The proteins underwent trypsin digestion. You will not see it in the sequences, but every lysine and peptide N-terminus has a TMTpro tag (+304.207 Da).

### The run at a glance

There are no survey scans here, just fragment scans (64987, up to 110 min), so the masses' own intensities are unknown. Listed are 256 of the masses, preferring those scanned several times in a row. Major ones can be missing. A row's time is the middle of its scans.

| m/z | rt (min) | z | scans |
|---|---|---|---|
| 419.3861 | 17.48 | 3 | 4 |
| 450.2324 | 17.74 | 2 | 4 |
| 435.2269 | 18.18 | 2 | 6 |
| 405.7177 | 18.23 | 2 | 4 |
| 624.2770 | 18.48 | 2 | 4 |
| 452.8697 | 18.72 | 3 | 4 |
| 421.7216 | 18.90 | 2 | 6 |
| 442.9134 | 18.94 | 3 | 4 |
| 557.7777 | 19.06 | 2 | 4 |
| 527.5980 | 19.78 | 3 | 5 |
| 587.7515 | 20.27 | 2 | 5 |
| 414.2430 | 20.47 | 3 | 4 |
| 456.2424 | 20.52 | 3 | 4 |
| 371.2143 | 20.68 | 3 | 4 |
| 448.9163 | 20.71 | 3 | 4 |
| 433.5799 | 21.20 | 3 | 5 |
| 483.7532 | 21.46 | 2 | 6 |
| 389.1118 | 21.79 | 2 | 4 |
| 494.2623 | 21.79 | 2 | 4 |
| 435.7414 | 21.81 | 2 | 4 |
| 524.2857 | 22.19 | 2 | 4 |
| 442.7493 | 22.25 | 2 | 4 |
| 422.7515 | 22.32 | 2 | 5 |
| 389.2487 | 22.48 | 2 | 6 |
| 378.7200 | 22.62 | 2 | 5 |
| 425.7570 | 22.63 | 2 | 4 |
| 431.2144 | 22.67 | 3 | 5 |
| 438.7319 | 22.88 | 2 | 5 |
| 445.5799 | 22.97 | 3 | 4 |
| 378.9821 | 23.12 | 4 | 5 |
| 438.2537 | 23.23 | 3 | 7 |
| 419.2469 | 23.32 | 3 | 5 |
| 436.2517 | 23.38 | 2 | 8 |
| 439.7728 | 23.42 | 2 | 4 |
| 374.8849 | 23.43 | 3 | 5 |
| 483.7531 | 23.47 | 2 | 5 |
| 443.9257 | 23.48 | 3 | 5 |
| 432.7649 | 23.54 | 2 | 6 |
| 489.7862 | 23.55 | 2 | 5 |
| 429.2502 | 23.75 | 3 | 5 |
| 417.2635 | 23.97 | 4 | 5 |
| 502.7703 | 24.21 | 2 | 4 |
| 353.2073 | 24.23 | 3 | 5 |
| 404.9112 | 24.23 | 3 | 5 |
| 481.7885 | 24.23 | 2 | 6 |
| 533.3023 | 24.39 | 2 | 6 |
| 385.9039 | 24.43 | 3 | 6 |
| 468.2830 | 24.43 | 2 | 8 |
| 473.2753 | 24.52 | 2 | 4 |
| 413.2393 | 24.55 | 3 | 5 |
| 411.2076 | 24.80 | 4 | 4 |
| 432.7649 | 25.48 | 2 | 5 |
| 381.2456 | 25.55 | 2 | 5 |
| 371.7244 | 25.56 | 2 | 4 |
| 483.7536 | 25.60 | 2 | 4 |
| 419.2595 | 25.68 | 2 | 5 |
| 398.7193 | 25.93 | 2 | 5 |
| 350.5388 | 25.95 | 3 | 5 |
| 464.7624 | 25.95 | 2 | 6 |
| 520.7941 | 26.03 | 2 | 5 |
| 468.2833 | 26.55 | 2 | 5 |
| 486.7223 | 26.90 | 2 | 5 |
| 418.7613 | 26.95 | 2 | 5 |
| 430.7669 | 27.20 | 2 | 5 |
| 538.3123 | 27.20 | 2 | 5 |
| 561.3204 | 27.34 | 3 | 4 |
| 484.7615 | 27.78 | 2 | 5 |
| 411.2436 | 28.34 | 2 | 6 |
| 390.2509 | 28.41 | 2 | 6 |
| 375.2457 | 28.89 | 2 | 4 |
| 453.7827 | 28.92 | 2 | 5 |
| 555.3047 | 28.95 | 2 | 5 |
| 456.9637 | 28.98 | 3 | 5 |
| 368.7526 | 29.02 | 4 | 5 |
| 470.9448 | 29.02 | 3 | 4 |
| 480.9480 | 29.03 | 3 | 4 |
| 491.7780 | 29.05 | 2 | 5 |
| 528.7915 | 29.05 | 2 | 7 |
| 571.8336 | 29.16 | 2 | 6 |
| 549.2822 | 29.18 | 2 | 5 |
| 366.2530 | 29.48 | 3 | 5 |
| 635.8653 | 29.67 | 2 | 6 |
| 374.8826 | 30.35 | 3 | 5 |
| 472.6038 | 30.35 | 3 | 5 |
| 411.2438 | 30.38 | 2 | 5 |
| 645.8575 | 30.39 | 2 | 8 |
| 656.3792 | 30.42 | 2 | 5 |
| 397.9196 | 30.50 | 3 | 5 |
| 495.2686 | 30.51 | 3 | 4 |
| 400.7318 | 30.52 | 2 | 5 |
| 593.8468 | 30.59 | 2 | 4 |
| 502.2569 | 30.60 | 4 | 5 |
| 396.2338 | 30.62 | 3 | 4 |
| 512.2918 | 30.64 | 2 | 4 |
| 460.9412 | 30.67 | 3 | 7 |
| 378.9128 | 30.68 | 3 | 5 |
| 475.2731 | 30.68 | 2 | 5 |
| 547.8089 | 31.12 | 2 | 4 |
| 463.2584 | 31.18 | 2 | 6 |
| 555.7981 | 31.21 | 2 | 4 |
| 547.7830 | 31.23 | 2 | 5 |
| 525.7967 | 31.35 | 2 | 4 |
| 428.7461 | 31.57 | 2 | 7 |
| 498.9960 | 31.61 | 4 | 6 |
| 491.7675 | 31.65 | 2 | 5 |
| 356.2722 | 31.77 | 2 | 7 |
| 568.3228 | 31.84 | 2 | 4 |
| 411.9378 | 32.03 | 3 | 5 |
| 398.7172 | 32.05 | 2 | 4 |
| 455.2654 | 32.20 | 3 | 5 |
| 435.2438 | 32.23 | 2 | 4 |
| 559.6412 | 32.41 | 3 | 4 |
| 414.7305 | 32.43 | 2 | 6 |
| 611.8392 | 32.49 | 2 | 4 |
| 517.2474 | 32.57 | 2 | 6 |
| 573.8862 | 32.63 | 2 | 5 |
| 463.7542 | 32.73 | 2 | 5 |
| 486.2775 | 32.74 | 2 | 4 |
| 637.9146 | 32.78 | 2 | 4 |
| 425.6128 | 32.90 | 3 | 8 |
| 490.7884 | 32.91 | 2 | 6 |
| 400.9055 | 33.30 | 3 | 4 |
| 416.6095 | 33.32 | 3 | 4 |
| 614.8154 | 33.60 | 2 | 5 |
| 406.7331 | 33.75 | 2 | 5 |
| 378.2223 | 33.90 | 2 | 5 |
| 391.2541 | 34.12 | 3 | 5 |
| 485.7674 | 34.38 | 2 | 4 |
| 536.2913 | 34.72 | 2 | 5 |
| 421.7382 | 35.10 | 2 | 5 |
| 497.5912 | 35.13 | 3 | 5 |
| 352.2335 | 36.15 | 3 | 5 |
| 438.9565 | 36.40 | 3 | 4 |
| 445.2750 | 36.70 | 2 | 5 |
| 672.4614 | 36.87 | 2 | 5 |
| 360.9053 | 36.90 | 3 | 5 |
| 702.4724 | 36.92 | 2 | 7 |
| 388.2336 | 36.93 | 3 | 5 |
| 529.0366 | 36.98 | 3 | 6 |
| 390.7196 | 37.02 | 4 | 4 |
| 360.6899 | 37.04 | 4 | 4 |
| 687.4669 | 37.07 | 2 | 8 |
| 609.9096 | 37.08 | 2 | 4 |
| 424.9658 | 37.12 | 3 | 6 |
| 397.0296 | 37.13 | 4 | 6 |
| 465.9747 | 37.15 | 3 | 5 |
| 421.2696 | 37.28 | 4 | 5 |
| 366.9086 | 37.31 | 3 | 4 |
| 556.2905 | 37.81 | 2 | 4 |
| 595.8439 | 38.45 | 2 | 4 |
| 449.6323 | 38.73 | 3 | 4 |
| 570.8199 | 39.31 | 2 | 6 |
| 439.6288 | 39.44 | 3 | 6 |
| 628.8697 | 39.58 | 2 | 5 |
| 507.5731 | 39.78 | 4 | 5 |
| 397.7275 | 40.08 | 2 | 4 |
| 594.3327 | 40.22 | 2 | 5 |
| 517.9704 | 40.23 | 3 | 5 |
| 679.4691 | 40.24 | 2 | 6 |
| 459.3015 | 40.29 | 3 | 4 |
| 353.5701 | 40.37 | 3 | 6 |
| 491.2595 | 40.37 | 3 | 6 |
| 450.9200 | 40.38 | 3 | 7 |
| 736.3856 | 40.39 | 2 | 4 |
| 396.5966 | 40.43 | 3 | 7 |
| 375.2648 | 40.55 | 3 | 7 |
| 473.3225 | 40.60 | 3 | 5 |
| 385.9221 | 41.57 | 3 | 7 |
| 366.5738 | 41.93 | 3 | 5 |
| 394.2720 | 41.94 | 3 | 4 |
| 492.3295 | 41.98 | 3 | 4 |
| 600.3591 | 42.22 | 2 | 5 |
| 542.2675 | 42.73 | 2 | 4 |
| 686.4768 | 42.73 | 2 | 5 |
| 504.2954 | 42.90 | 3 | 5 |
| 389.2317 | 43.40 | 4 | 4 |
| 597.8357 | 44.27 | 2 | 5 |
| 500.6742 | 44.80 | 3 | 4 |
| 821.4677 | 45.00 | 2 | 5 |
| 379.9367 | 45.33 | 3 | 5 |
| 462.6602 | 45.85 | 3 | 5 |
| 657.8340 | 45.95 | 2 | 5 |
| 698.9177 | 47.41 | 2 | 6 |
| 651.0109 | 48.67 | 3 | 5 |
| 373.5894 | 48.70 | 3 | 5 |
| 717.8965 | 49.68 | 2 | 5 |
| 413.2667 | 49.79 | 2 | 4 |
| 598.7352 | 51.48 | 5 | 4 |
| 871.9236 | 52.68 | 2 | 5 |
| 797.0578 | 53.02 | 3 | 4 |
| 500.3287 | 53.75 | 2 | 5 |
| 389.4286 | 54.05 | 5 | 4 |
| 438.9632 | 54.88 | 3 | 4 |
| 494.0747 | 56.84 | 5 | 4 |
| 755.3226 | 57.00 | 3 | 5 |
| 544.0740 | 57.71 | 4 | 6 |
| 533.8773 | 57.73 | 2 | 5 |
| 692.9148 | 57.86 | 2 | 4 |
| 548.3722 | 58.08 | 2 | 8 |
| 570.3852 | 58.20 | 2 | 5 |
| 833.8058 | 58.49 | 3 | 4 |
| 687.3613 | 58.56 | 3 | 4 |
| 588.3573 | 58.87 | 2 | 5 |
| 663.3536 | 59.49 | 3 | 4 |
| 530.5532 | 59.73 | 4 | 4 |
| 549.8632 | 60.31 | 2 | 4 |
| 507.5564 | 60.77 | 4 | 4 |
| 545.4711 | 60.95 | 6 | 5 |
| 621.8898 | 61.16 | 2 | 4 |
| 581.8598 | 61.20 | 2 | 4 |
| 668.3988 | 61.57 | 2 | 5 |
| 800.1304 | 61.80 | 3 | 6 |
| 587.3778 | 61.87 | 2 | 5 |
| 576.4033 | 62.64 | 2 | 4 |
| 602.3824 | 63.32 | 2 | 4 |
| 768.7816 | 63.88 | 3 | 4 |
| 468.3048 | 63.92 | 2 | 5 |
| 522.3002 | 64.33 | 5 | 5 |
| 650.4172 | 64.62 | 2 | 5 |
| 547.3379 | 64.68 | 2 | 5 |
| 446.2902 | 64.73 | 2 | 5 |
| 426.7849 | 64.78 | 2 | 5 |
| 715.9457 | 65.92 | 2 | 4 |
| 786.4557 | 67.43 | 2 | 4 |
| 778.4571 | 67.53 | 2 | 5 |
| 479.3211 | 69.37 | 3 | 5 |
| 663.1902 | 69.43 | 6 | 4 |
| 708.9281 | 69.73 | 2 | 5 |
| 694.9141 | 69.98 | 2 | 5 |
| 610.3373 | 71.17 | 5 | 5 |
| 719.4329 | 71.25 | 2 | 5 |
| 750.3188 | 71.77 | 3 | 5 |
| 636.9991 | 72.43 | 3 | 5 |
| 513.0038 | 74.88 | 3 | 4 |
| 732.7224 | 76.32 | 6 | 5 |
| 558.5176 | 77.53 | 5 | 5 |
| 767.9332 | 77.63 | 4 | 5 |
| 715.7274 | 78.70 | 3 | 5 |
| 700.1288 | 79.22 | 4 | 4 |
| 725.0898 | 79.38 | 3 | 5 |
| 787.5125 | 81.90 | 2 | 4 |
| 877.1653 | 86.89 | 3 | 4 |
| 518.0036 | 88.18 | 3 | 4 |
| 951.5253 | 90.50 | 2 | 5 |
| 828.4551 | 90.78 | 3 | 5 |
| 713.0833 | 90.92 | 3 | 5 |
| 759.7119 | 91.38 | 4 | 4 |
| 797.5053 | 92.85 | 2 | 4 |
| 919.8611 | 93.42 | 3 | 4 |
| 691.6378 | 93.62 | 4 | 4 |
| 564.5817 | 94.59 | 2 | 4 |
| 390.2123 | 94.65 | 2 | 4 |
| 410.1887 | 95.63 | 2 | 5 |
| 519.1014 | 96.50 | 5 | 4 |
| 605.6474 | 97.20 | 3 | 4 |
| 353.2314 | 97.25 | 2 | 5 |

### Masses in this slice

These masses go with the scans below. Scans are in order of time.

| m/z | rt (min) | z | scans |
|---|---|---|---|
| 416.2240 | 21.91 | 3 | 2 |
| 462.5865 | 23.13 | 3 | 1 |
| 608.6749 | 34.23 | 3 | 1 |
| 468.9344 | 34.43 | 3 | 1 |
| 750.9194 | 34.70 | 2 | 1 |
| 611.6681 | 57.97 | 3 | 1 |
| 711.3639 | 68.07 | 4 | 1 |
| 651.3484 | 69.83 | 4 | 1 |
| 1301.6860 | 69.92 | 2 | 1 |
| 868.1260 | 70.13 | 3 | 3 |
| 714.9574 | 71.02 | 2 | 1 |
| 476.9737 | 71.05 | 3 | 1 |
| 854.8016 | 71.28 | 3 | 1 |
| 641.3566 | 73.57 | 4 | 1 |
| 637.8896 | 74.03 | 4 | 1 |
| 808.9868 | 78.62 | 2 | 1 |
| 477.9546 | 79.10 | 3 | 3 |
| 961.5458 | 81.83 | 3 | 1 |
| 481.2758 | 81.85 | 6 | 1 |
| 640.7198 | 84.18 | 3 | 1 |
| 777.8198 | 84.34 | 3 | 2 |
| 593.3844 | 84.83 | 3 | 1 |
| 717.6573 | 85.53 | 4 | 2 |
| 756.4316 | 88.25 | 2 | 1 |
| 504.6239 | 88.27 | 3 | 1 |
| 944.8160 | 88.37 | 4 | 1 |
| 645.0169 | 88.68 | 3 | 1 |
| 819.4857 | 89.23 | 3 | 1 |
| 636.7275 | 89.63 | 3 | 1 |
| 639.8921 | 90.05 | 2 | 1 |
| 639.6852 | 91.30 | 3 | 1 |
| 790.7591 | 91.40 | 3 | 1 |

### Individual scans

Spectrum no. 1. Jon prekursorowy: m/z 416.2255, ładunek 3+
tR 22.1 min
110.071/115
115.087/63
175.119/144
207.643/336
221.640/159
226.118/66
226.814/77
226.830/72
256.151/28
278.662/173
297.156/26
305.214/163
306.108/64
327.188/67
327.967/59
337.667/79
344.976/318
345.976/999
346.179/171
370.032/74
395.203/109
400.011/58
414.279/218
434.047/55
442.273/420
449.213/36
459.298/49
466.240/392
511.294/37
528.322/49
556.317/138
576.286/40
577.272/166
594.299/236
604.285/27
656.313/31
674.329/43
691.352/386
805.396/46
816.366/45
Interpreted peaks: 175.119 [y1 +R], 395.203 [y3 +GY], 466.240 [y4 +A], 594.299 [y5 +Q], 691.352 [y6 +P], 346.179 [y6(2+)], 805.396 [y7 +N], 442.273 [b1 +H], 221.640 [b1(2+)], 556.317 [b2 +N], 278.662 [b2(2+)], 327.188 [b3(2+) +P], 449.213 [y4-NH3], 577.272 [y5-NH3], 674.329 [y6-NH3], 337.667 [y6-NH3(2+)], 414.279 [a1], 528.322 [a2], 226.118 [PQ internal], 297.156 [PQA internal], 110.071 [imm H], 305.214 [cleaved tag]
Match: HNPQAGYR (confidence 0.99)

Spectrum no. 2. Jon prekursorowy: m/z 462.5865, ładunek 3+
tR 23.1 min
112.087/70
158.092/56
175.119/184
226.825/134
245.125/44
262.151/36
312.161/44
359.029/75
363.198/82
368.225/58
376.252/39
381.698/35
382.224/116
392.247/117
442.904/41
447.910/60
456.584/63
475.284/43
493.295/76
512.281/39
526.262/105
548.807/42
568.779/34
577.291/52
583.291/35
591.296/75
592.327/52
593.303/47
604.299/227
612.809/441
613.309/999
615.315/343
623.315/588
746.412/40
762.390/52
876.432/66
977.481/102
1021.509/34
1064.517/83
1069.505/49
Interpreted peaks: 175.119 [y1 +R], 262.151 [y2 +S], 363.198 [y3 +T], 526.262 [y4 +Y], 623.315 [y5 +P], 312.161 [y5(2+)], 392.247 [b1 +S], 493.295 [b2 +T], 382.224 [b4(2+) +NR], 512.281 [b6(2+) +PY], 158.092 [y1-NH3], 245.125 [y2-NH3], 762.390 [y6-NH3], 381.698 [y6-NH3(2+)], 876.432 [y7-NH3], 977.481 [y8-NH3], 475.284 [b2-H2O], 746.412 [b4-NH3], 456.584 [precursor-H2O(3+)], 112.087 [imm R-NH3]
Match: STNRPYTSR (confidence 0.99)

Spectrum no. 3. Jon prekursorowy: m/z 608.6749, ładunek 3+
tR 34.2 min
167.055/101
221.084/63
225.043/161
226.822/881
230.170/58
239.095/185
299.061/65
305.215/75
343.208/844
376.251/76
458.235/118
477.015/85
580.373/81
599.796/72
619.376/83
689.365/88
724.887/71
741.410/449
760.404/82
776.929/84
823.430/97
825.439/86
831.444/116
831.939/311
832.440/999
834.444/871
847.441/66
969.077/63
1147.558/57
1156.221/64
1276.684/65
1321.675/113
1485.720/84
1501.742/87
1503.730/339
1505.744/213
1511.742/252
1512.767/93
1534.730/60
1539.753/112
Interpreted peaks: 343.208 [y3 +APR], 458.235 [y4 +D], 1276.684 [y9], 689.365 [y10(2+) +T], 724.887 [y11(2+) +A], 376.251 [b1 +A], 619.376 [b4 +ATA], 741.410 [b9(2+)], 776.929 [b10(2+) +A], 825.439 [b11(2+) +P], 305.215 [cleaved tag]
Match: AATAGEKEDAPR (confidence 0.99)

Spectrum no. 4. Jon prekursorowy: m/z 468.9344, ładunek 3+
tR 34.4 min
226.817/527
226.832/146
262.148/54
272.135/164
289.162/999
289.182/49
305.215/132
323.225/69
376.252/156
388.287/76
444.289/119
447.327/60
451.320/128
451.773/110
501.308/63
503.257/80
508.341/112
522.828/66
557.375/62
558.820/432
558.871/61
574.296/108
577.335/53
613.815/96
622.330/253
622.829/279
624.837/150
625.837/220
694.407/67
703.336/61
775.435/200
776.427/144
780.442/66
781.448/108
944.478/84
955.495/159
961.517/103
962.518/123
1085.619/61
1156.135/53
Interpreted peaks: 289.162 [y2 +NR], 503.257 [y4 +VD], 574.296 [y5 +A], 703.336 [y6 +E], 944.478 [y8 +IQ], 451.773 [b5(2+)], 501.308 [b6(2+) +V], 558.820 [b7(2+) +D], 272.135 [y2-NH3], 557.375 [b2-NH3], 305.215 [cleaved tag]
Match: RIQEAVDNR (confidence 0.99)

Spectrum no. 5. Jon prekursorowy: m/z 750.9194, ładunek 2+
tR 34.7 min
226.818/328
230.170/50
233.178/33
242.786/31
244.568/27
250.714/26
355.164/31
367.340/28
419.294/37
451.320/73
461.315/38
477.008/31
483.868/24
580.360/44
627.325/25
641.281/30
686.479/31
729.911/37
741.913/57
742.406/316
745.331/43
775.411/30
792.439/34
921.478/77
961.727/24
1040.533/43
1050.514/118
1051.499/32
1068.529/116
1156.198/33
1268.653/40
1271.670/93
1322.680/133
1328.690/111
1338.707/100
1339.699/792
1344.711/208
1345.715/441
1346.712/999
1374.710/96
Interpreted peaks: 451.320 [y1 +K], 580.360 [y2 +E], 1040.533 [y6], 461.315 [b1 +R], 792.439 [b4 +MAE], 921.478 [b5 +E], 1050.514 [b6 +E], 775.411 [b4-NH3], 741.913 [precursor-H2O(2+)], 742.406 [precursor-NH3(2+)]
Match: RMAEEEK (confidence 0.95)

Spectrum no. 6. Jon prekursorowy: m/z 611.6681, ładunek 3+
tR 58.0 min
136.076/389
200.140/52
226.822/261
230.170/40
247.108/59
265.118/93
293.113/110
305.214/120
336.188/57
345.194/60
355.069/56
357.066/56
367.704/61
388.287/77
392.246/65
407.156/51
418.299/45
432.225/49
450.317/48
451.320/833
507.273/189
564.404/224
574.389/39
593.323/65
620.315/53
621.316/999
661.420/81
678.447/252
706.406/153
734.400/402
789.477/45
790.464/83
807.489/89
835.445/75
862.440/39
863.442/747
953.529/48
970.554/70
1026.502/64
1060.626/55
Interpreted peaks: 451.320 [y1 +K], 564.404 [y2 +L], 678.447 [y3 +N], 807.489 [y4 +E], 970.554 [y5 +Y], 392.246 [b1 +S], 507.273 [b2 +D], 621.316 [b3 +N], 734.400 [b4 +I], 863.442 [b5 +E], 1026.502 [b6 +Y], 661.420 [y3-NH3], 789.477 [y4-H2O], 790.464 [y4-NH3], 953.529 [y5-NH3], 593.323 [a3], 706.406 [a4], 835.445 [a5], 265.118 [EY-CO internal], 293.113 [EY internal], 407.156 [YEN internal], 136.076 [imm Y], 305.214 [cleaved tag]
Match: SDNIEYENLK (confidence 0.99)

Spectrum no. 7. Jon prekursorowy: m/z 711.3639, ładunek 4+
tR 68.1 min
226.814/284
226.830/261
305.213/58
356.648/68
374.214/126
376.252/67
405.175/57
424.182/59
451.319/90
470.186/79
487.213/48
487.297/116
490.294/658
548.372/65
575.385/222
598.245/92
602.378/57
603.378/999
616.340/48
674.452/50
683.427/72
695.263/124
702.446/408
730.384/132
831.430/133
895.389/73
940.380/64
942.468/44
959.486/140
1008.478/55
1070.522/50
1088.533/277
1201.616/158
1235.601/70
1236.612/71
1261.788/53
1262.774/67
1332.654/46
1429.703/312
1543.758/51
Interpreted peaks: 374.214 [y3 +AQR], 487.297 [y4 +I], 616.340 [y5 +E], 730.384 [y6 +N], 831.430 [y7 +T], 959.486 [y8 +Q], 1088.533 [y9 +E], 1201.616 [y10 +I], 1332.654 [y11 +M], 1429.703 [y12 +P], 1543.758 [y13 +N], 376.252 [b1 +A], 490.294 [b2 +N], 603.378 [b3 +L], 702.446 [b4 +V], 942.468 [y8-NH3], 1070.522 [y9-H2O], 575.385 [a3], 674.452 [a4], 470.186 [PAGED internal], 598.245 [PAGEDQ internal], 305.213 [cleaved tag]
Match: ANLVPAGEDQNPMIEQTNEIAQR (confidence 0.99)

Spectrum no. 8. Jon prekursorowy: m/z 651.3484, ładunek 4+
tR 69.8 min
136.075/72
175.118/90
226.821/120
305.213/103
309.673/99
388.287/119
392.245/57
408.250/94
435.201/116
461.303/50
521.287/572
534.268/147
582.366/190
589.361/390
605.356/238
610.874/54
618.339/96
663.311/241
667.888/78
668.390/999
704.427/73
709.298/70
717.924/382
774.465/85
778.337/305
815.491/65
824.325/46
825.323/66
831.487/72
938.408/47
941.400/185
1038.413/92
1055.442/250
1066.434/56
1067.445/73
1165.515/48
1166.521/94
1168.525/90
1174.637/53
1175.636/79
Interpreted peaks: 175.118 [y1 +R], 435.201 [y3 +ME], 534.268 [y4 +V], 663.311 [y5 +E], 778.337 [y6 +D], 941.400 [y7 +Y], 1055.442 [y8 +N], 1168.525 [y9 +L], 392.245 [b1 +S], 521.287 [b2 +E], 618.339 [b3 +P], 582.366 [b5(2+) +IK], 610.874 [b6(2+) +G], 668.390 [b7(2+) +D], 717.924 [b8(2+) +V], 774.465 [b9(2+) +L], 831.487 [b10(2+) +N], 1038.413 [y8-NH3], 605.356 [KGD internal], 704.427 [KGDV internal], 815.491 [PIKGD internal], 136.075 [imm Y], 305.213 [cleaved tag]
Match: SEPIKGDVLNYDEVMER (confidence 0.99)

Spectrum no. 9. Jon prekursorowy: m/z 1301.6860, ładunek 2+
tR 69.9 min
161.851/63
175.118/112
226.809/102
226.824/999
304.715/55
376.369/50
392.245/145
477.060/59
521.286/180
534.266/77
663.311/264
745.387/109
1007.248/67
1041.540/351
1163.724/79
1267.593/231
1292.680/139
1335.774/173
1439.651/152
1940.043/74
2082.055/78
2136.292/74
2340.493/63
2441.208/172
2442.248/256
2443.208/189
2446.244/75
Same neutral mass as scan 8, at another charge and at about the same time. The peaks in common include scan 8's b1, b2, y1, y4 and y5.
Interpreted peaks: 175.118 [y1 +R], 534.266 [y4 +VME], 663.311 [y5 +E], 1267.593 [y10], 1439.651 [y12 +GD], 2082.055 [y15 +PIK], 1041.540 [y15(2+)], 392.245 [b1 +S], 521.286 [b2 +E], 1163.724 [b5 +PIK], 1335.774 [b7 +GD], 1940.043 [b12], 1292.680 [precursor-H2O(2+)]
Match: SEPIKGDVLNYDEVMER (confidence 0.90)

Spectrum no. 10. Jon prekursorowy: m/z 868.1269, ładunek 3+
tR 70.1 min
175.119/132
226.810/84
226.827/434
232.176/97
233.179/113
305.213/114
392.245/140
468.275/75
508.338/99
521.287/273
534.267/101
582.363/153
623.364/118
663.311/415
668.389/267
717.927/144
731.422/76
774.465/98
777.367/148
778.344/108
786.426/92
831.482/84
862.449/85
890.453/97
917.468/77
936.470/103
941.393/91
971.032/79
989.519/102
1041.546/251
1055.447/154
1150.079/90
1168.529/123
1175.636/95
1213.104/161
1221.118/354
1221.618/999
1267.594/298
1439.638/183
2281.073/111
Same neutral mass as scan 9, at another charge and at about the same time. Shared peaks include scan 9's b1, b2, y1, y4, y5, y10, y12 and y15(2+).
Interpreted peaks: 175.119 [y1 +R], 534.267 [y4 +VME], 663.311 [y5 +E], 778.344 [y6 +D], 941.393 [y7 +Y], 1055.447 [y8 +N], 1168.529 [y9 +L], 1267.594 [y10 +V], 1439.638 [y12 +GD], 936.470 [y13(2+) +K], 1041.546 [y15(2+) +PI], 392.245 [b1 +S], 521.287 [b2 +E], 731.422 [b4 +PI], 582.363 [b5(2+) +K], 668.389 [b7(2+) +GD], 717.927 [b8(2+) +V], 774.465 [b9(2+) +L], 831.482 [b10(2+) +N], 862.449 [precursor-NH3(3+)], 305.213 [cleaved tag]
Match: SEPIKGDVLNYDEVMER (confidence 0.99)

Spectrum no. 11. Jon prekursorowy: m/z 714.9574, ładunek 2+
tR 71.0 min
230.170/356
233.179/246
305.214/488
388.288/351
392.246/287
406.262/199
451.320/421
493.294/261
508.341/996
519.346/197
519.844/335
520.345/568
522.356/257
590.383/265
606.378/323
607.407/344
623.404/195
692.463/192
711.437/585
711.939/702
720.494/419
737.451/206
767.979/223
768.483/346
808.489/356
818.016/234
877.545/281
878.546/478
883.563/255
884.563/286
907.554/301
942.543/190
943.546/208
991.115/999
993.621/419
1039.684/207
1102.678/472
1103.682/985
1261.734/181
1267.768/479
Interpreted peaks: 451.320 [y1 +K], 522.356 [y2 +A], 692.463 [y4 +AV], 406.262 [b1 +T], 519.346 [b2 +I], 590.383 [b3 +A], 737.451 [b4 +F], 808.489 [b5 +A], 907.554 [b6 +V], 305.214 [cleaved tag]
Match: TIAFAVAK (confidence 0.99)
Further peaks fit a co-eluting peptide: STLKPGLDLVGK (3+, m/z 714.12): 493.294 [b2], 508.341 [y2], 606.378 [b3], 607.407 [y3], 720.494 [y4], 1102.678 [y8]

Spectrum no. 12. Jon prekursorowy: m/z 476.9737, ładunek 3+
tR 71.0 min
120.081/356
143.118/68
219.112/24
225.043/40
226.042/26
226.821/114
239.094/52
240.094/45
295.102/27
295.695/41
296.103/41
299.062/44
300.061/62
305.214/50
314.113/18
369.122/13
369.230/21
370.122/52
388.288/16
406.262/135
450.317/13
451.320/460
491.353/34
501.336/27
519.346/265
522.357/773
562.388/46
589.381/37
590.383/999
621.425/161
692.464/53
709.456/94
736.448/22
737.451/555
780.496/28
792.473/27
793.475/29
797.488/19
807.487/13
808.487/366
Same neutral mass as scan 11, at another charge and at about the same time. The peaks in common include scan 11's b1, b2, b3, b4, b5, y1, y2 and y4.
Interpreted peaks: 451.320 [y1 +K], 522.357 [y2 +A], 621.425 [y3 +V], 692.464 [y4 +A], 406.262 [b1 +T], 519.346 [b2 +I], 590.383 [b3 +A], 737.451 [b4 +F], 808.487 [b5 +A], 501.336 [b2-H2O], 491.353 [a2], 562.388 [a3], 709.456 [a4], 780.496 [a5], 219.112 [AF internal], 120.081 [imm F], 305.214 [cleaved tag]
Match: TIAFAVAK (confidence 0.99)

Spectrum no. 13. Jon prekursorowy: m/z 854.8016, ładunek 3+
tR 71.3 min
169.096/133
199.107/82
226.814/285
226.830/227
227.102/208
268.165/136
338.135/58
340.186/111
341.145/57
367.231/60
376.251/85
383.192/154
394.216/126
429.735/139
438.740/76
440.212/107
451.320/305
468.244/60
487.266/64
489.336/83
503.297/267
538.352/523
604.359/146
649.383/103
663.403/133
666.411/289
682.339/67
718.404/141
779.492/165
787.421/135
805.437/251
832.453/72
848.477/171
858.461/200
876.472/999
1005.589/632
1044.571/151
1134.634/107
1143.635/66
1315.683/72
Interpreted peaks: 451.320 [y1 +K], 538.352 [y2 +S], 666.411 [y3 +Q], 779.492 [y4 +L], 1005.589 [y6 +PE], 503.297 [y6(2+)], 1134.634 [y7 +E], 376.251 [b1 +A], 489.336 [b2 +L], 604.359 [b3 +D], 718.404 [b4 +N], 805.437 [b5 +S], 876.472 [b6 +A], 1044.571 [b8 +PA], 1143.635 [b9 +V], 1315.683 [b11 +DG], 649.383 [y3-NH3], 787.421 [b5-H2O], 858.461 [b6-H2O], 848.477 [a6], 169.096 [AP internal], 199.107 [EP-CO internal], 227.102 [EP internal], 268.165 [PAV internal], 340.186 [IEP internal], 383.192 [PAVD internal], 440.212 [PAVDG internal], 468.244 [PELQ internal]
Match: ALDNSAPAVDGIEPELQSK (confidence 0.99)

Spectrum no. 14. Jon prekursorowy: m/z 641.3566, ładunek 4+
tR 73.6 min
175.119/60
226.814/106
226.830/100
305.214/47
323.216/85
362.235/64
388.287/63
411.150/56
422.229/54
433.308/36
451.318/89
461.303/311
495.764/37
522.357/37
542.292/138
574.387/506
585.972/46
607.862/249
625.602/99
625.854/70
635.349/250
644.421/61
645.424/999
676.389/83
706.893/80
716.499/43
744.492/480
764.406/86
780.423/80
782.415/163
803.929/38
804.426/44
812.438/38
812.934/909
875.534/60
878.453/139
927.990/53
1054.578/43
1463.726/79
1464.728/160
Interpreted peaks: 175.119 [y1 +R], 635.349 [y5], 782.415 [y6 +F], 607.862 [y7(2+) +K], 362.235 [b1 +G], 461.303 [b2 +V], 574.387 [b3 +L], 645.424 [b4 +A], 744.492 [b5 +V], 875.534 [b6 +M], 764.406 [y6-H2O], 433.308 [a2], 716.499 [a5], 305.214 [cleaved tag]
Match: GVLAVMPEMDKFPYTVR picked at isotope +1 (confidence 0.99)

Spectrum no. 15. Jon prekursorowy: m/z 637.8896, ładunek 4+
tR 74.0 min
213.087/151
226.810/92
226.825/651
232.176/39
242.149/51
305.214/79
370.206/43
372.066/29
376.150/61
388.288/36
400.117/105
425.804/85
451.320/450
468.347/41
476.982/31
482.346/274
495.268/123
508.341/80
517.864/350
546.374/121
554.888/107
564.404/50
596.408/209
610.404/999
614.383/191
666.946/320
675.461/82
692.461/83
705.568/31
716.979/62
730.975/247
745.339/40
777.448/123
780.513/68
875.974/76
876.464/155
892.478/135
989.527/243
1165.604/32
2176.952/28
Interpreted peaks: 451.320 [y1 +K], 614.383 [y2 +Y], 777.448 [y3 +Y], 892.478 [y4 +D], 989.527 [y5 +P], 495.268 [y5(2+)], 425.804 [b2(2+) +KI], 482.346 [b3(2+) +I], 517.864 [b4(2+) +A], 546.374 [b5(2+) +G], 610.404 [b6(2+) +Q], 666.946 [b7(2+) +I], 730.975 [b8(2+) +Q], 780.513 [b9(2+) +V], 213.087 [PD internal], 242.149 [QI internal], 370.206 [QIQ internal], 376.150 [PDY internal], 305.214 [cleaved tag]
Match: KIIAGQIQVPDYYK (confidence 0.99)

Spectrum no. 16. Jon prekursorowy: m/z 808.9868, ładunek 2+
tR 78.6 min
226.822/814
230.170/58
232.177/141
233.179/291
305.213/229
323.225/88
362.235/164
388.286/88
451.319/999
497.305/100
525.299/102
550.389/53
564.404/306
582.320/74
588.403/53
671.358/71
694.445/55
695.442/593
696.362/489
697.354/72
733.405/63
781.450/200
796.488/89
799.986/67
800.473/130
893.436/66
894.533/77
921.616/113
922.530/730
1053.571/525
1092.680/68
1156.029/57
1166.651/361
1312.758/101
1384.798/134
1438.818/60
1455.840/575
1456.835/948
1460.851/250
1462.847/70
Interpreted peaks: 451.319 [y1 +K], 564.404 [y2 +I], 695.442 [y3 +M], 921.616 [y5 +LI], 1092.680 [y7 +GN], 362.235 [b1 +G], 525.299 [b2 +Y], 582.320 [b3 +G], 696.362 [b4 +N], 922.530 [b6 +LI], 1053.571 [b7 +M], 1166.651 [b8 +I], 497.305 [a2], 894.533 [a6], 799.986 [precursor-H2O(2+)], 800.473 [precursor-NH3(2+)], 305.213 [cleaved tag]
Match: GYGNLIMIK (confidence 0.99)

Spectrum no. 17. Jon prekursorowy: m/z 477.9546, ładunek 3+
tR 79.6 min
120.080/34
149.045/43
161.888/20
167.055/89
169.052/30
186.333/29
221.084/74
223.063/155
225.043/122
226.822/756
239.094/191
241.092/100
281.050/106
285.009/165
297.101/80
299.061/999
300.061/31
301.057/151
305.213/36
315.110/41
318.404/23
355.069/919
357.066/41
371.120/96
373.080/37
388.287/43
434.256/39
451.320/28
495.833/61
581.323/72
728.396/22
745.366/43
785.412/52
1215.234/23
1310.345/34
Interpreted peaks: no assignments
Match: unassigned

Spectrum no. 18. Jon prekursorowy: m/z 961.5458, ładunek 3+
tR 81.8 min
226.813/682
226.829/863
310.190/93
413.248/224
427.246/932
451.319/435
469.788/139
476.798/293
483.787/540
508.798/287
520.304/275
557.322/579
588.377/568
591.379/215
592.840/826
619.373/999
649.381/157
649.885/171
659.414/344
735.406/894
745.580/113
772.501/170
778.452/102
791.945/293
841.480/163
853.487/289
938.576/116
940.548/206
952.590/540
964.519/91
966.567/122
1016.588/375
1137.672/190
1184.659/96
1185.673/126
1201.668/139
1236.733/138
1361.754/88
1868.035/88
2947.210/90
Interpreted peaks: 451.319 [y1 +K], 588.377 [y2 +H], 659.414 [y3 +A], 772.501 [y4 +L], 1016.588 [y6 +PM[Oxidation]], 508.798 [y6(2+)], 1201.668 [y8 +GQ], 520.304 [b2 +TN], 619.373 [b3 +V], 853.487 [b5 +PH], 427.246 [b5(2+)], 966.567 [b6 +I], 483.787 [b6(2+)], 557.322 [b7(2+) +F], 592.840 [b8(2+) +A], 649.381 [b9(2+) +I], 735.406 [b11(2+) +GD], 791.945 [b12(2+) +I], 841.480 [b13(2+) +V], 952.590 [y6-CH4SO], 476.798 [y6-CH4SO(2+)], 1137.672 [y8-CH4SO], 1236.733 [y9-CH4SO], 591.379 [a3], 938.576 [a6], 649.885 [b9(2+) M+1]
Match: TNVPHIFAIGDIVGQPM[Oxidation]LAHK (confidence 0.99)

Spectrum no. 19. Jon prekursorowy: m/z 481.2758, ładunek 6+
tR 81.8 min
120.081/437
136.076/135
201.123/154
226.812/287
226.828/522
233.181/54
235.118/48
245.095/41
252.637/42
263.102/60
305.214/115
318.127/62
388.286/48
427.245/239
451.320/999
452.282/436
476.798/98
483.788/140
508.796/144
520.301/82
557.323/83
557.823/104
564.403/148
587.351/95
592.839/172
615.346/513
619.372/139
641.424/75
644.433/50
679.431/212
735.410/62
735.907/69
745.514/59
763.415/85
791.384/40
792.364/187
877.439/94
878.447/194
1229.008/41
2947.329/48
Same neutral mass as scan 18, in a different charge state and at about the same time. Recurring here: scan 18's b3, b5(2+), b6(2+), b7(2+), b8(2+), b11(2+), y1 and y6(2+).
Interpreted peaks: 451.320 [y1 +K], 508.796 [y6(2+)], 520.301 [b2 +TN], 619.372 [b3 +V], 427.245 [b5(2+) +PH], 483.788 [b6(2+) +I], 557.323 [b7(2+) +F], 592.839 [b8(2+) +A], 735.410 [b11(2+) +IGD], 476.798 [y6-CH4SO(2+)], 120.081 [imm F], 305.214 [cleaved tag], 557.823 [b7(2+) M+1], 735.907 [b11(2+) M+1]
Match: TNVPHIFAIGDIVGQPM[Oxidation]LAHK (confidence 0.90)

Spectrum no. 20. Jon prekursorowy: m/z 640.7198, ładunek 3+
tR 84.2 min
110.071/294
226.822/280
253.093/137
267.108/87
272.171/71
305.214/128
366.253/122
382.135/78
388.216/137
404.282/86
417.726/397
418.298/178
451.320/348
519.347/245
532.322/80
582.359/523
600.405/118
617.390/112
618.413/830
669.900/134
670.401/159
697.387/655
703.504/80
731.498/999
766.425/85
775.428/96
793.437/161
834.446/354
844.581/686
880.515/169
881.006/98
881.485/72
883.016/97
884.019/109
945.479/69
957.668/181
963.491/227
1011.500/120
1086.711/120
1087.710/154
Interpreted peaks: 451.320 [y1 +K], 582.359 [y2 +M], 697.387 [y3 +D], 834.446 [y4 +H], 417.726 [y4(2+)], 963.491 [y5 +E], 418.298 [b1 +L], 519.347 [b2 +T], 618.413 [b3 +V], 731.498 [b4 +L], 844.581 [b5 +L], 957.668 [b6 +I], 1086.711 [b7 +E], 669.900 [b9(2+) +HD], 945.479 [y5-H2O], 600.405 [b3-H2O], 703.504 [a4], 253.093 [HD internal], 267.108 [EH internal], 382.135 [EHD internal], 110.071 [imm H], 305.214 [cleaved tag], 670.401 [b9(2+) M+1], 1087.710 [b7 M+1]
Match: LTVLLIEHDMK (confidence 0.99)

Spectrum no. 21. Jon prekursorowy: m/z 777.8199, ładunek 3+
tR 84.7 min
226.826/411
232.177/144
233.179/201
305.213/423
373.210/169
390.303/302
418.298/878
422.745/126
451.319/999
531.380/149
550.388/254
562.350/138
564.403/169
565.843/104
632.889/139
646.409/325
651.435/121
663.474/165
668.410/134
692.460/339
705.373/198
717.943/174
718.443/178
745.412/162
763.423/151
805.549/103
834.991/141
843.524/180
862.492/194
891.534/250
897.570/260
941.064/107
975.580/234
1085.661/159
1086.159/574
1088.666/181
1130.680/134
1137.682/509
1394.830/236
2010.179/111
Interpreted peaks: 451.319 [y1 +K], 550.388 [y2 +V], 663.474 [y3 +L], 897.570 [y5 +SF], 843.524 [y10(2+)], 418.298 [b1 +I], 531.380 [b2 +I], 646.409 [b3 +D], 632.889 [b6(2+) +GKE], 668.410 [b7(2+) +A], 717.943 [b8(2+) +V], 834.991 [b10(2+) +SF], 891.534 [b11(2+) +L], 941.064 [b12(2+) +V], 390.303 [a1], 562.350 [KE internal], 718.443 [IDGK internal], 305.213 [cleaved tag]
Match: IIDGKEAVSFLVK (confidence 0.99)

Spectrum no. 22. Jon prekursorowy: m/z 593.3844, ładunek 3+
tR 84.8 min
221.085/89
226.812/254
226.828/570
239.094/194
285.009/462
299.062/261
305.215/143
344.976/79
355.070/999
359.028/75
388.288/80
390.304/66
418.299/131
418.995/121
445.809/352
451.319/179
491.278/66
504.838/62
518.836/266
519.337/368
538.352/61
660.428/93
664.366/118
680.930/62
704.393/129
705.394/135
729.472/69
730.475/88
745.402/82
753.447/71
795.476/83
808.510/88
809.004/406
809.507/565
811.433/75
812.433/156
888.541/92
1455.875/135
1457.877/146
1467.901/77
Interpreted peaks: 445.809 [y5(2+)], 680.930 [y9(2+)], 418.299 [b1 +I], 660.428 [b3 +LE], 888.541 [b5 +LD], 390.304 [a1], 305.215 [cleaved tag]
Match: ILELDGLLKR (confidence 0.90)

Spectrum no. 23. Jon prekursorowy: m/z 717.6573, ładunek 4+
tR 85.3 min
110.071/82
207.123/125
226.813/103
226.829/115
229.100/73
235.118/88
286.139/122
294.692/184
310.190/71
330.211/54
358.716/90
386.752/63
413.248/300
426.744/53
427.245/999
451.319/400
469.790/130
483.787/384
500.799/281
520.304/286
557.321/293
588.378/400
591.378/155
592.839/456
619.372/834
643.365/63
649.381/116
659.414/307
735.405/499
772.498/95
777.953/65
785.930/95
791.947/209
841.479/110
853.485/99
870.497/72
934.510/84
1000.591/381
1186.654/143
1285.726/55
Relative to scan 19, the neutral mass is about 15.01 Da lighter. Shared peaks include scan 19's b2, b3, b5(2+), b6(2+), b7(2+), b8(2+), b11(2+) and y1.
Interpreted peaks: 451.319 [y1 +K], 588.378 [y2 +H], 294.692 [y2(2+)], 659.414 [y3 +A], 330.211 [y3(2+)], 772.498 [y4 +L], 386.752 [y4(2+)], 1000.591 [y6 +PM], 500.799 [y6(2+)], 1186.654 [y8 +GQ[Deamidated]], 1285.726 [y9 +V], 643.365 [y9(2+)], 785.930 [y12(2+) +GDI], 520.304 [b2 +TN], 619.372 [b3 +V], 853.485 [b5 +PH], 427.245 [b5(2+)], 483.787 [b6(2+) +I], 557.321 [b7(2+) +F], 592.839 [b8(2+) +A], 649.381 [b9(2+) +I], 735.405 [b11(2+) +GD], 791.947 [b12(2+) +I], 841.479 [b13(2+) +V], 934.510 [b15(2+) +GQ[Deamidated]], 591.378 [a3], 207.123 [PH-CO internal], 229.100 [PM internal], 235.118 [PH internal], 286.139 [IGD internal], 110.071 [imm H]
Match: TNVPHIFAIGDIVGQ[Deamidated]PMLAHK (confidence 0.95)

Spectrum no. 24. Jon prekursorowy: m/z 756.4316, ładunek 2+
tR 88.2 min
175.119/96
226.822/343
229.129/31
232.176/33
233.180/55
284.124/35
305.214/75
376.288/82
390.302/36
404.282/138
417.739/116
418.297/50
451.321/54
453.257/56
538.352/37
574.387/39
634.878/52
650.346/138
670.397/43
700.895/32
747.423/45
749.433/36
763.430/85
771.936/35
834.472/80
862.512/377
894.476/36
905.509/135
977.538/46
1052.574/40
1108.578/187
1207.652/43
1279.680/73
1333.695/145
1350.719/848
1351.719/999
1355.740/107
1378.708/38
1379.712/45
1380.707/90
Interpreted peaks: 175.119 [y1 +R], 749.433 [y7], 862.512 [y8 +L], 977.538 [y9 +D], 1108.578 [y10 +M], 404.282 [b1 +V], 650.346 [b3 +MD], 763.430 [b4 +L], 834.472 [b5 +A], 905.509 [b6 +A], 1052.574 [b7 +F], 229.129 [y2-NH3], 376.288 [a1], 747.423 [precursor-H2O(2+)], 305.214 [cleaved tag]
Match: VMDLAAFTLAR (confidence 0.99)

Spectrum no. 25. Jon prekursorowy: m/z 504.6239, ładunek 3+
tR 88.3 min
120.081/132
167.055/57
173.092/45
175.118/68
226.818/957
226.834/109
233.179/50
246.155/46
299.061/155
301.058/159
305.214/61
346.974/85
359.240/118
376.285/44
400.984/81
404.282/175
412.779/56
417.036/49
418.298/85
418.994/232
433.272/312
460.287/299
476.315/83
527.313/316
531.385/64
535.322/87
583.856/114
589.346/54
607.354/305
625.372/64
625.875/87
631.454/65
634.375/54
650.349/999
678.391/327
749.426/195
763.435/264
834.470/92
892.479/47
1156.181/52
Same neutral mass as scan 24, in a different charge state and at about the same time. The peaks in common include that scan's b1, b3, b4, b5, y1 and y7.
Interpreted peaks: 175.118 [y1 +R], 246.155 [y2 +A], 359.240 [y3 +L], 460.287 [y4 +T], 607.354 [y5 +F], 678.391 [y6 +A], 749.426 [y7 +A], 404.282 [b1 +V], 535.322 [b2 +M], 650.349 [b3 +D], 763.435 [b4 +L], 834.470 [b5 +A], 589.346 [y5-H2O], 376.285 [a1], 120.081 [imm F], 305.214 [cleaved tag]
Match: VMDLAAFTLAR (confidence 0.99)

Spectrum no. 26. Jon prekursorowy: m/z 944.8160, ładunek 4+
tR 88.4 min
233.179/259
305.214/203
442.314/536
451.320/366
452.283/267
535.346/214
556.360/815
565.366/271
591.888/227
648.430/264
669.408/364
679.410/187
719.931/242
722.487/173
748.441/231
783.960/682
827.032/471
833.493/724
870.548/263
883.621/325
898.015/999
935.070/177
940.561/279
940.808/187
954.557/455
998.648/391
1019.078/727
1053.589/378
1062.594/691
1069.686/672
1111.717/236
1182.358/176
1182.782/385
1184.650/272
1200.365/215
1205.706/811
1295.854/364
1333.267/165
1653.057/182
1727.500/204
Interpreted peaks: 451.320 [y1 +K], 883.621 [y2 +K], 442.314 [y2(2+)], 998.648 [y3 +D], 1069.686 [y4 +A], 535.346 [y4(2+)], 591.888 [y5(2+) +L], 1295.854 [y6 +L], 648.430 [y6(2+)], 1653.057 [y9 +PFI], 827.032 [y9(2+)], 870.548 [y10(2+) +S], 935.070 [y11(2+) +E], 1333.267 [y19(2+)], 452.283 [b1 +F], 565.366 [b2 +I], 679.410 [b3 +N], 1111.717 [b4 +K], 556.360 [b4(2+)], 669.408 [b6(2+) +PE], 719.931 [b7(2+) +T], 748.441 [b8(2+) +G], 783.960 [b9(2+) +A], 833.493 [b10(2+) +V], 898.015 [b11(2+) +E], 954.557 [b12(2+) +L], 1019.078 [b13(2+) +E], 1062.594 [b14(2+) +S], 1184.650 [b16(2+) +PF], 1053.589 [b14-H2O(2+)], 940.561 [precursor-NH3(4+)], 305.214 [cleaved tag], 940.808 [precursor-NH3(4+) M+1]
Match: FINKPETGAVELESPFILLADKK (confidence 0.99)

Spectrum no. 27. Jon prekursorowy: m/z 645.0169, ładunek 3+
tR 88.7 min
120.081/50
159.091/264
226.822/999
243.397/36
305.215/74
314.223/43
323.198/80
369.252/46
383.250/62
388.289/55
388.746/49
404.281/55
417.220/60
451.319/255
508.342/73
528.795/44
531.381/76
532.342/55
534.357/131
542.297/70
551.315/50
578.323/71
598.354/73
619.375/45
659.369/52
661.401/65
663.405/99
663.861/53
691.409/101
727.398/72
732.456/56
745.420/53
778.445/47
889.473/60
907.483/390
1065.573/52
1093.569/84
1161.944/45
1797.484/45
Interpreted peaks: 451.319 [y1 +K], 598.354 [y2 +M[Oxidation]], 727.398 [y3 +E], 578.323 [b2 +WS], 691.409 [b3 +L], 778.445 [b4 +S], 907.483 [b5 +E], 1093.569 [b6 +W], 534.357 [y2-CH4SO], 889.473 [b5-H2O], 1065.573 [a6], 159.091 [imm W], 305.215 [cleaved tag]
Match: WSLSEWLEM[Oxidation]K (confidence 0.99)

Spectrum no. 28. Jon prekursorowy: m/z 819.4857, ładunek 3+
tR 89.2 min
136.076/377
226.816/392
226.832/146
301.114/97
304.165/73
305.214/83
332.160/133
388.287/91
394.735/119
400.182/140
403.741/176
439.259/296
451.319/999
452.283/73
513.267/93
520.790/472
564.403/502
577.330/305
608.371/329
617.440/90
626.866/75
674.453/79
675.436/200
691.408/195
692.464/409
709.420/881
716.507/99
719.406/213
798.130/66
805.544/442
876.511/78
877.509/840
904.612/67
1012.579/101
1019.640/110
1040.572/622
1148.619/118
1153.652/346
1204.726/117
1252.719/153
Interpreted peaks: 451.319 [y1 +K], 564.403 [y2 +I], 692.464 [y3 +Q], 805.544 [y4 +I], 904.612 [y5 +V], 1019.640 [y6 +D], 1204.726 [y8 +NA], 452.283 [b1 +F], 608.371 [b3 +GV], 709.420 [b4 +T], 877.509 [b6 +PA], 1040.572 [b7 +Y], 1153.652 [b8 +L], 1252.719 [b9 +V], 674.453 [y3-H2O], 675.436 [y3-NH3], 691.408 [b4-H2O], 1012.579 [a7], 301.114 [NAD internal], 332.160 [PAY internal], 400.182 [VNAD internal], 136.076 [imm Y], 305.214 [cleaved tag]
Match: FGVTPAYLVNADVIQIK (confidence 0.99)

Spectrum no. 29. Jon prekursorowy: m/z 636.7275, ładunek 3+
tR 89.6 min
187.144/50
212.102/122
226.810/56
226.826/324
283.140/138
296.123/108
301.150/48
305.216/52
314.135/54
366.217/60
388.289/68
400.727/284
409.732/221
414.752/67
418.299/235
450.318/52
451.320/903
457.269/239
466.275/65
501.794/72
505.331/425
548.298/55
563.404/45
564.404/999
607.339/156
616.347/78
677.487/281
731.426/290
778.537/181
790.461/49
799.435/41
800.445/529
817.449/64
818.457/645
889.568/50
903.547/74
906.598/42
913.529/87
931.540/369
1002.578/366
Interpreted peaks: 451.320 [y1 +K], 564.404 [y2 +L], 677.487 [y3 +L], 778.537 [y4 +T], 906.598 [y5 +Q], 418.299 [b1 +I], 505.331 [b2 +S], 731.426 [b4 +PE], 818.457 [b5 +S], 931.540 [b6 +L], 1002.578 [b7 +A], 889.568 [y5-NH3], 800.445 [b5-H2O], 913.529 [b6-H2O], 790.461 [a5], 903.547 [a6], 283.140 [AQT-H2O internal], 296.123 [SPE-H2O internal], 301.150 [AQT internal], 314.135 [SPE internal], 305.216 [cleaved tag]
Match: ISPESLAQTLLK (confidence 0.99)

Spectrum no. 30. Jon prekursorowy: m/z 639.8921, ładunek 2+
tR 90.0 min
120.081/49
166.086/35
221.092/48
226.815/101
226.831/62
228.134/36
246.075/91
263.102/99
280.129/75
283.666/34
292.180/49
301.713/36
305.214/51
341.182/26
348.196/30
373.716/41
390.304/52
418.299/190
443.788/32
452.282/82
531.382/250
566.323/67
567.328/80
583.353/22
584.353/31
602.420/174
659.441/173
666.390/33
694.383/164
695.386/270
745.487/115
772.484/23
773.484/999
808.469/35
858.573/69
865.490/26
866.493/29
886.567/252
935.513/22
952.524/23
Interpreted peaks: 166.086 [y1 +F], 280.129 [y2 +N], 418.299 [b1 +I], 531.382 [b2 +I], 602.420 [b3 +A], 659.441 [b4 +G], 773.484 [b5 +N], 886.567 [b6 +I], 263.102 [y2-NH3], 390.304 [a1], 745.487 [a5], 858.573 [a6], 228.134 [NI internal], 120.081 [imm F], 305.214 [cleaved tag]
Match: IIAGNIINF (confidence 0.99)

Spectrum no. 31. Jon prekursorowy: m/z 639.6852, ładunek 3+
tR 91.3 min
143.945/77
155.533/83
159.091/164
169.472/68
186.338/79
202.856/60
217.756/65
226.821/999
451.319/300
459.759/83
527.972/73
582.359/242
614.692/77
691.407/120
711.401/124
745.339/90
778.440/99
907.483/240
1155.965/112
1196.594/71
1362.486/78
Relative to scan 27, this peptide measures about 16.00 Da lighter. Shared peaks include scan 27's b3, b4, b5 and y1. Shifted by that mass: scan 27's y2 to 582.359, y3 to 711.401.
Interpreted peaks: 451.319 [y1 +K], 582.359 [y2 +M], 711.401 [y3 +E], 691.407 [b3 +WSL], 778.440 [b4 +S], 907.483 [b5 +E], 159.091 [imm W]
Match: WSLSEWLEMK (confidence 0.99)

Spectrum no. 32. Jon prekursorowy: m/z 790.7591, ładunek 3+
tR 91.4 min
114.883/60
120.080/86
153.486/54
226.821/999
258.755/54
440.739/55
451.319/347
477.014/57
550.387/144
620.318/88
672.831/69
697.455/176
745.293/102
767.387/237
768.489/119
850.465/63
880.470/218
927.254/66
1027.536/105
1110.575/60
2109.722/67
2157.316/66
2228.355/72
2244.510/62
Interpreted peaks: 451.319 [y1 +K], 550.387 [y2 +V], 697.455 [y3 +F], 768.489 [y4 +A], 620.318 [b3 +DAE], 767.387 [b4 +F], 880.470 [b5 +L], 1027.536 [b6 +F], 1110.575 [b7-H2O], 120.080 [imm F]
Match: DAEFLFTSMQQAFVK (confidence 0.99)

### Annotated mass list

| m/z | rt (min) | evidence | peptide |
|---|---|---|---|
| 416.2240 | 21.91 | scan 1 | HNPQAGYR |
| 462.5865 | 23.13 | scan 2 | STNRPYTSR |
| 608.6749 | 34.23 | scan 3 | AATAGEKEDAPR |
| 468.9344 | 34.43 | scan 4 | RIQEAVDNR |
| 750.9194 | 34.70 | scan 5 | RMAEEEK |
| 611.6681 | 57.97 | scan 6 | SDNIEYENLK |
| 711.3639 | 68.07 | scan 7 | ANLVPAGEDQNPMIEQTNEIAQR |
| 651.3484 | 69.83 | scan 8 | SEPIKGDVLNYDEVMER |
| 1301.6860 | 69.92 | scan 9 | SEPIKGDVLNYDEVMER |
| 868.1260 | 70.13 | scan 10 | SEPIKGDVLNYDEVMER |
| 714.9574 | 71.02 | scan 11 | TIAFAVAK |
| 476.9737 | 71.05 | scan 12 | TIAFAVAK |
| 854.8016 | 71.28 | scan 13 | ALDNSAPAVDGIEPELQSK |
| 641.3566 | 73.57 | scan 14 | GVLAVMPEMDKFPYTVR picked at isotope +1 |
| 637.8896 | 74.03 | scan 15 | KIIAGQIQVPDYYK |
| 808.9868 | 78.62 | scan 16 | GYGNLIMIK |
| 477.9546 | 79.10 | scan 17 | not assigned |
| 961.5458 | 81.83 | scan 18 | TNVPHIFAIGDIVGQPM[Oxidation]LAHK |
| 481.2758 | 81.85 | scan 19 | TNVPHIFAIGDIVGQPM[Oxidation]LAHK |
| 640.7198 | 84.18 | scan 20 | LTVLLIEHDMK |
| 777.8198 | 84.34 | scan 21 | IIDGKEAVSFLVK |
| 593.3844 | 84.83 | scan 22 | ILELDGLLKR |
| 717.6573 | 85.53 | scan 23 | TNVPHIFAIGDIVGQ[Deamidated]PMLAHK |
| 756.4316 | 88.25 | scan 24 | VMDLAAFTLAR |
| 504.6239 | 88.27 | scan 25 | VMDLAAFTLAR |
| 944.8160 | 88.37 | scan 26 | FINKPETGAVELESPFILLADKK |
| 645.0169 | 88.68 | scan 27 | WSLSEWLEM[Oxidation]K |
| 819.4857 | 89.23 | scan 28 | FGVTPAYLVNADVIQIK |
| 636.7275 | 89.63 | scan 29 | ISPESLAQTLLK |
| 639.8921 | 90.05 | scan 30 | IIAGNIINF |
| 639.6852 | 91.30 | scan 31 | WSLSEWLEMK |
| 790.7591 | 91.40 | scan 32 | DAEFLFTSMQQAFVK |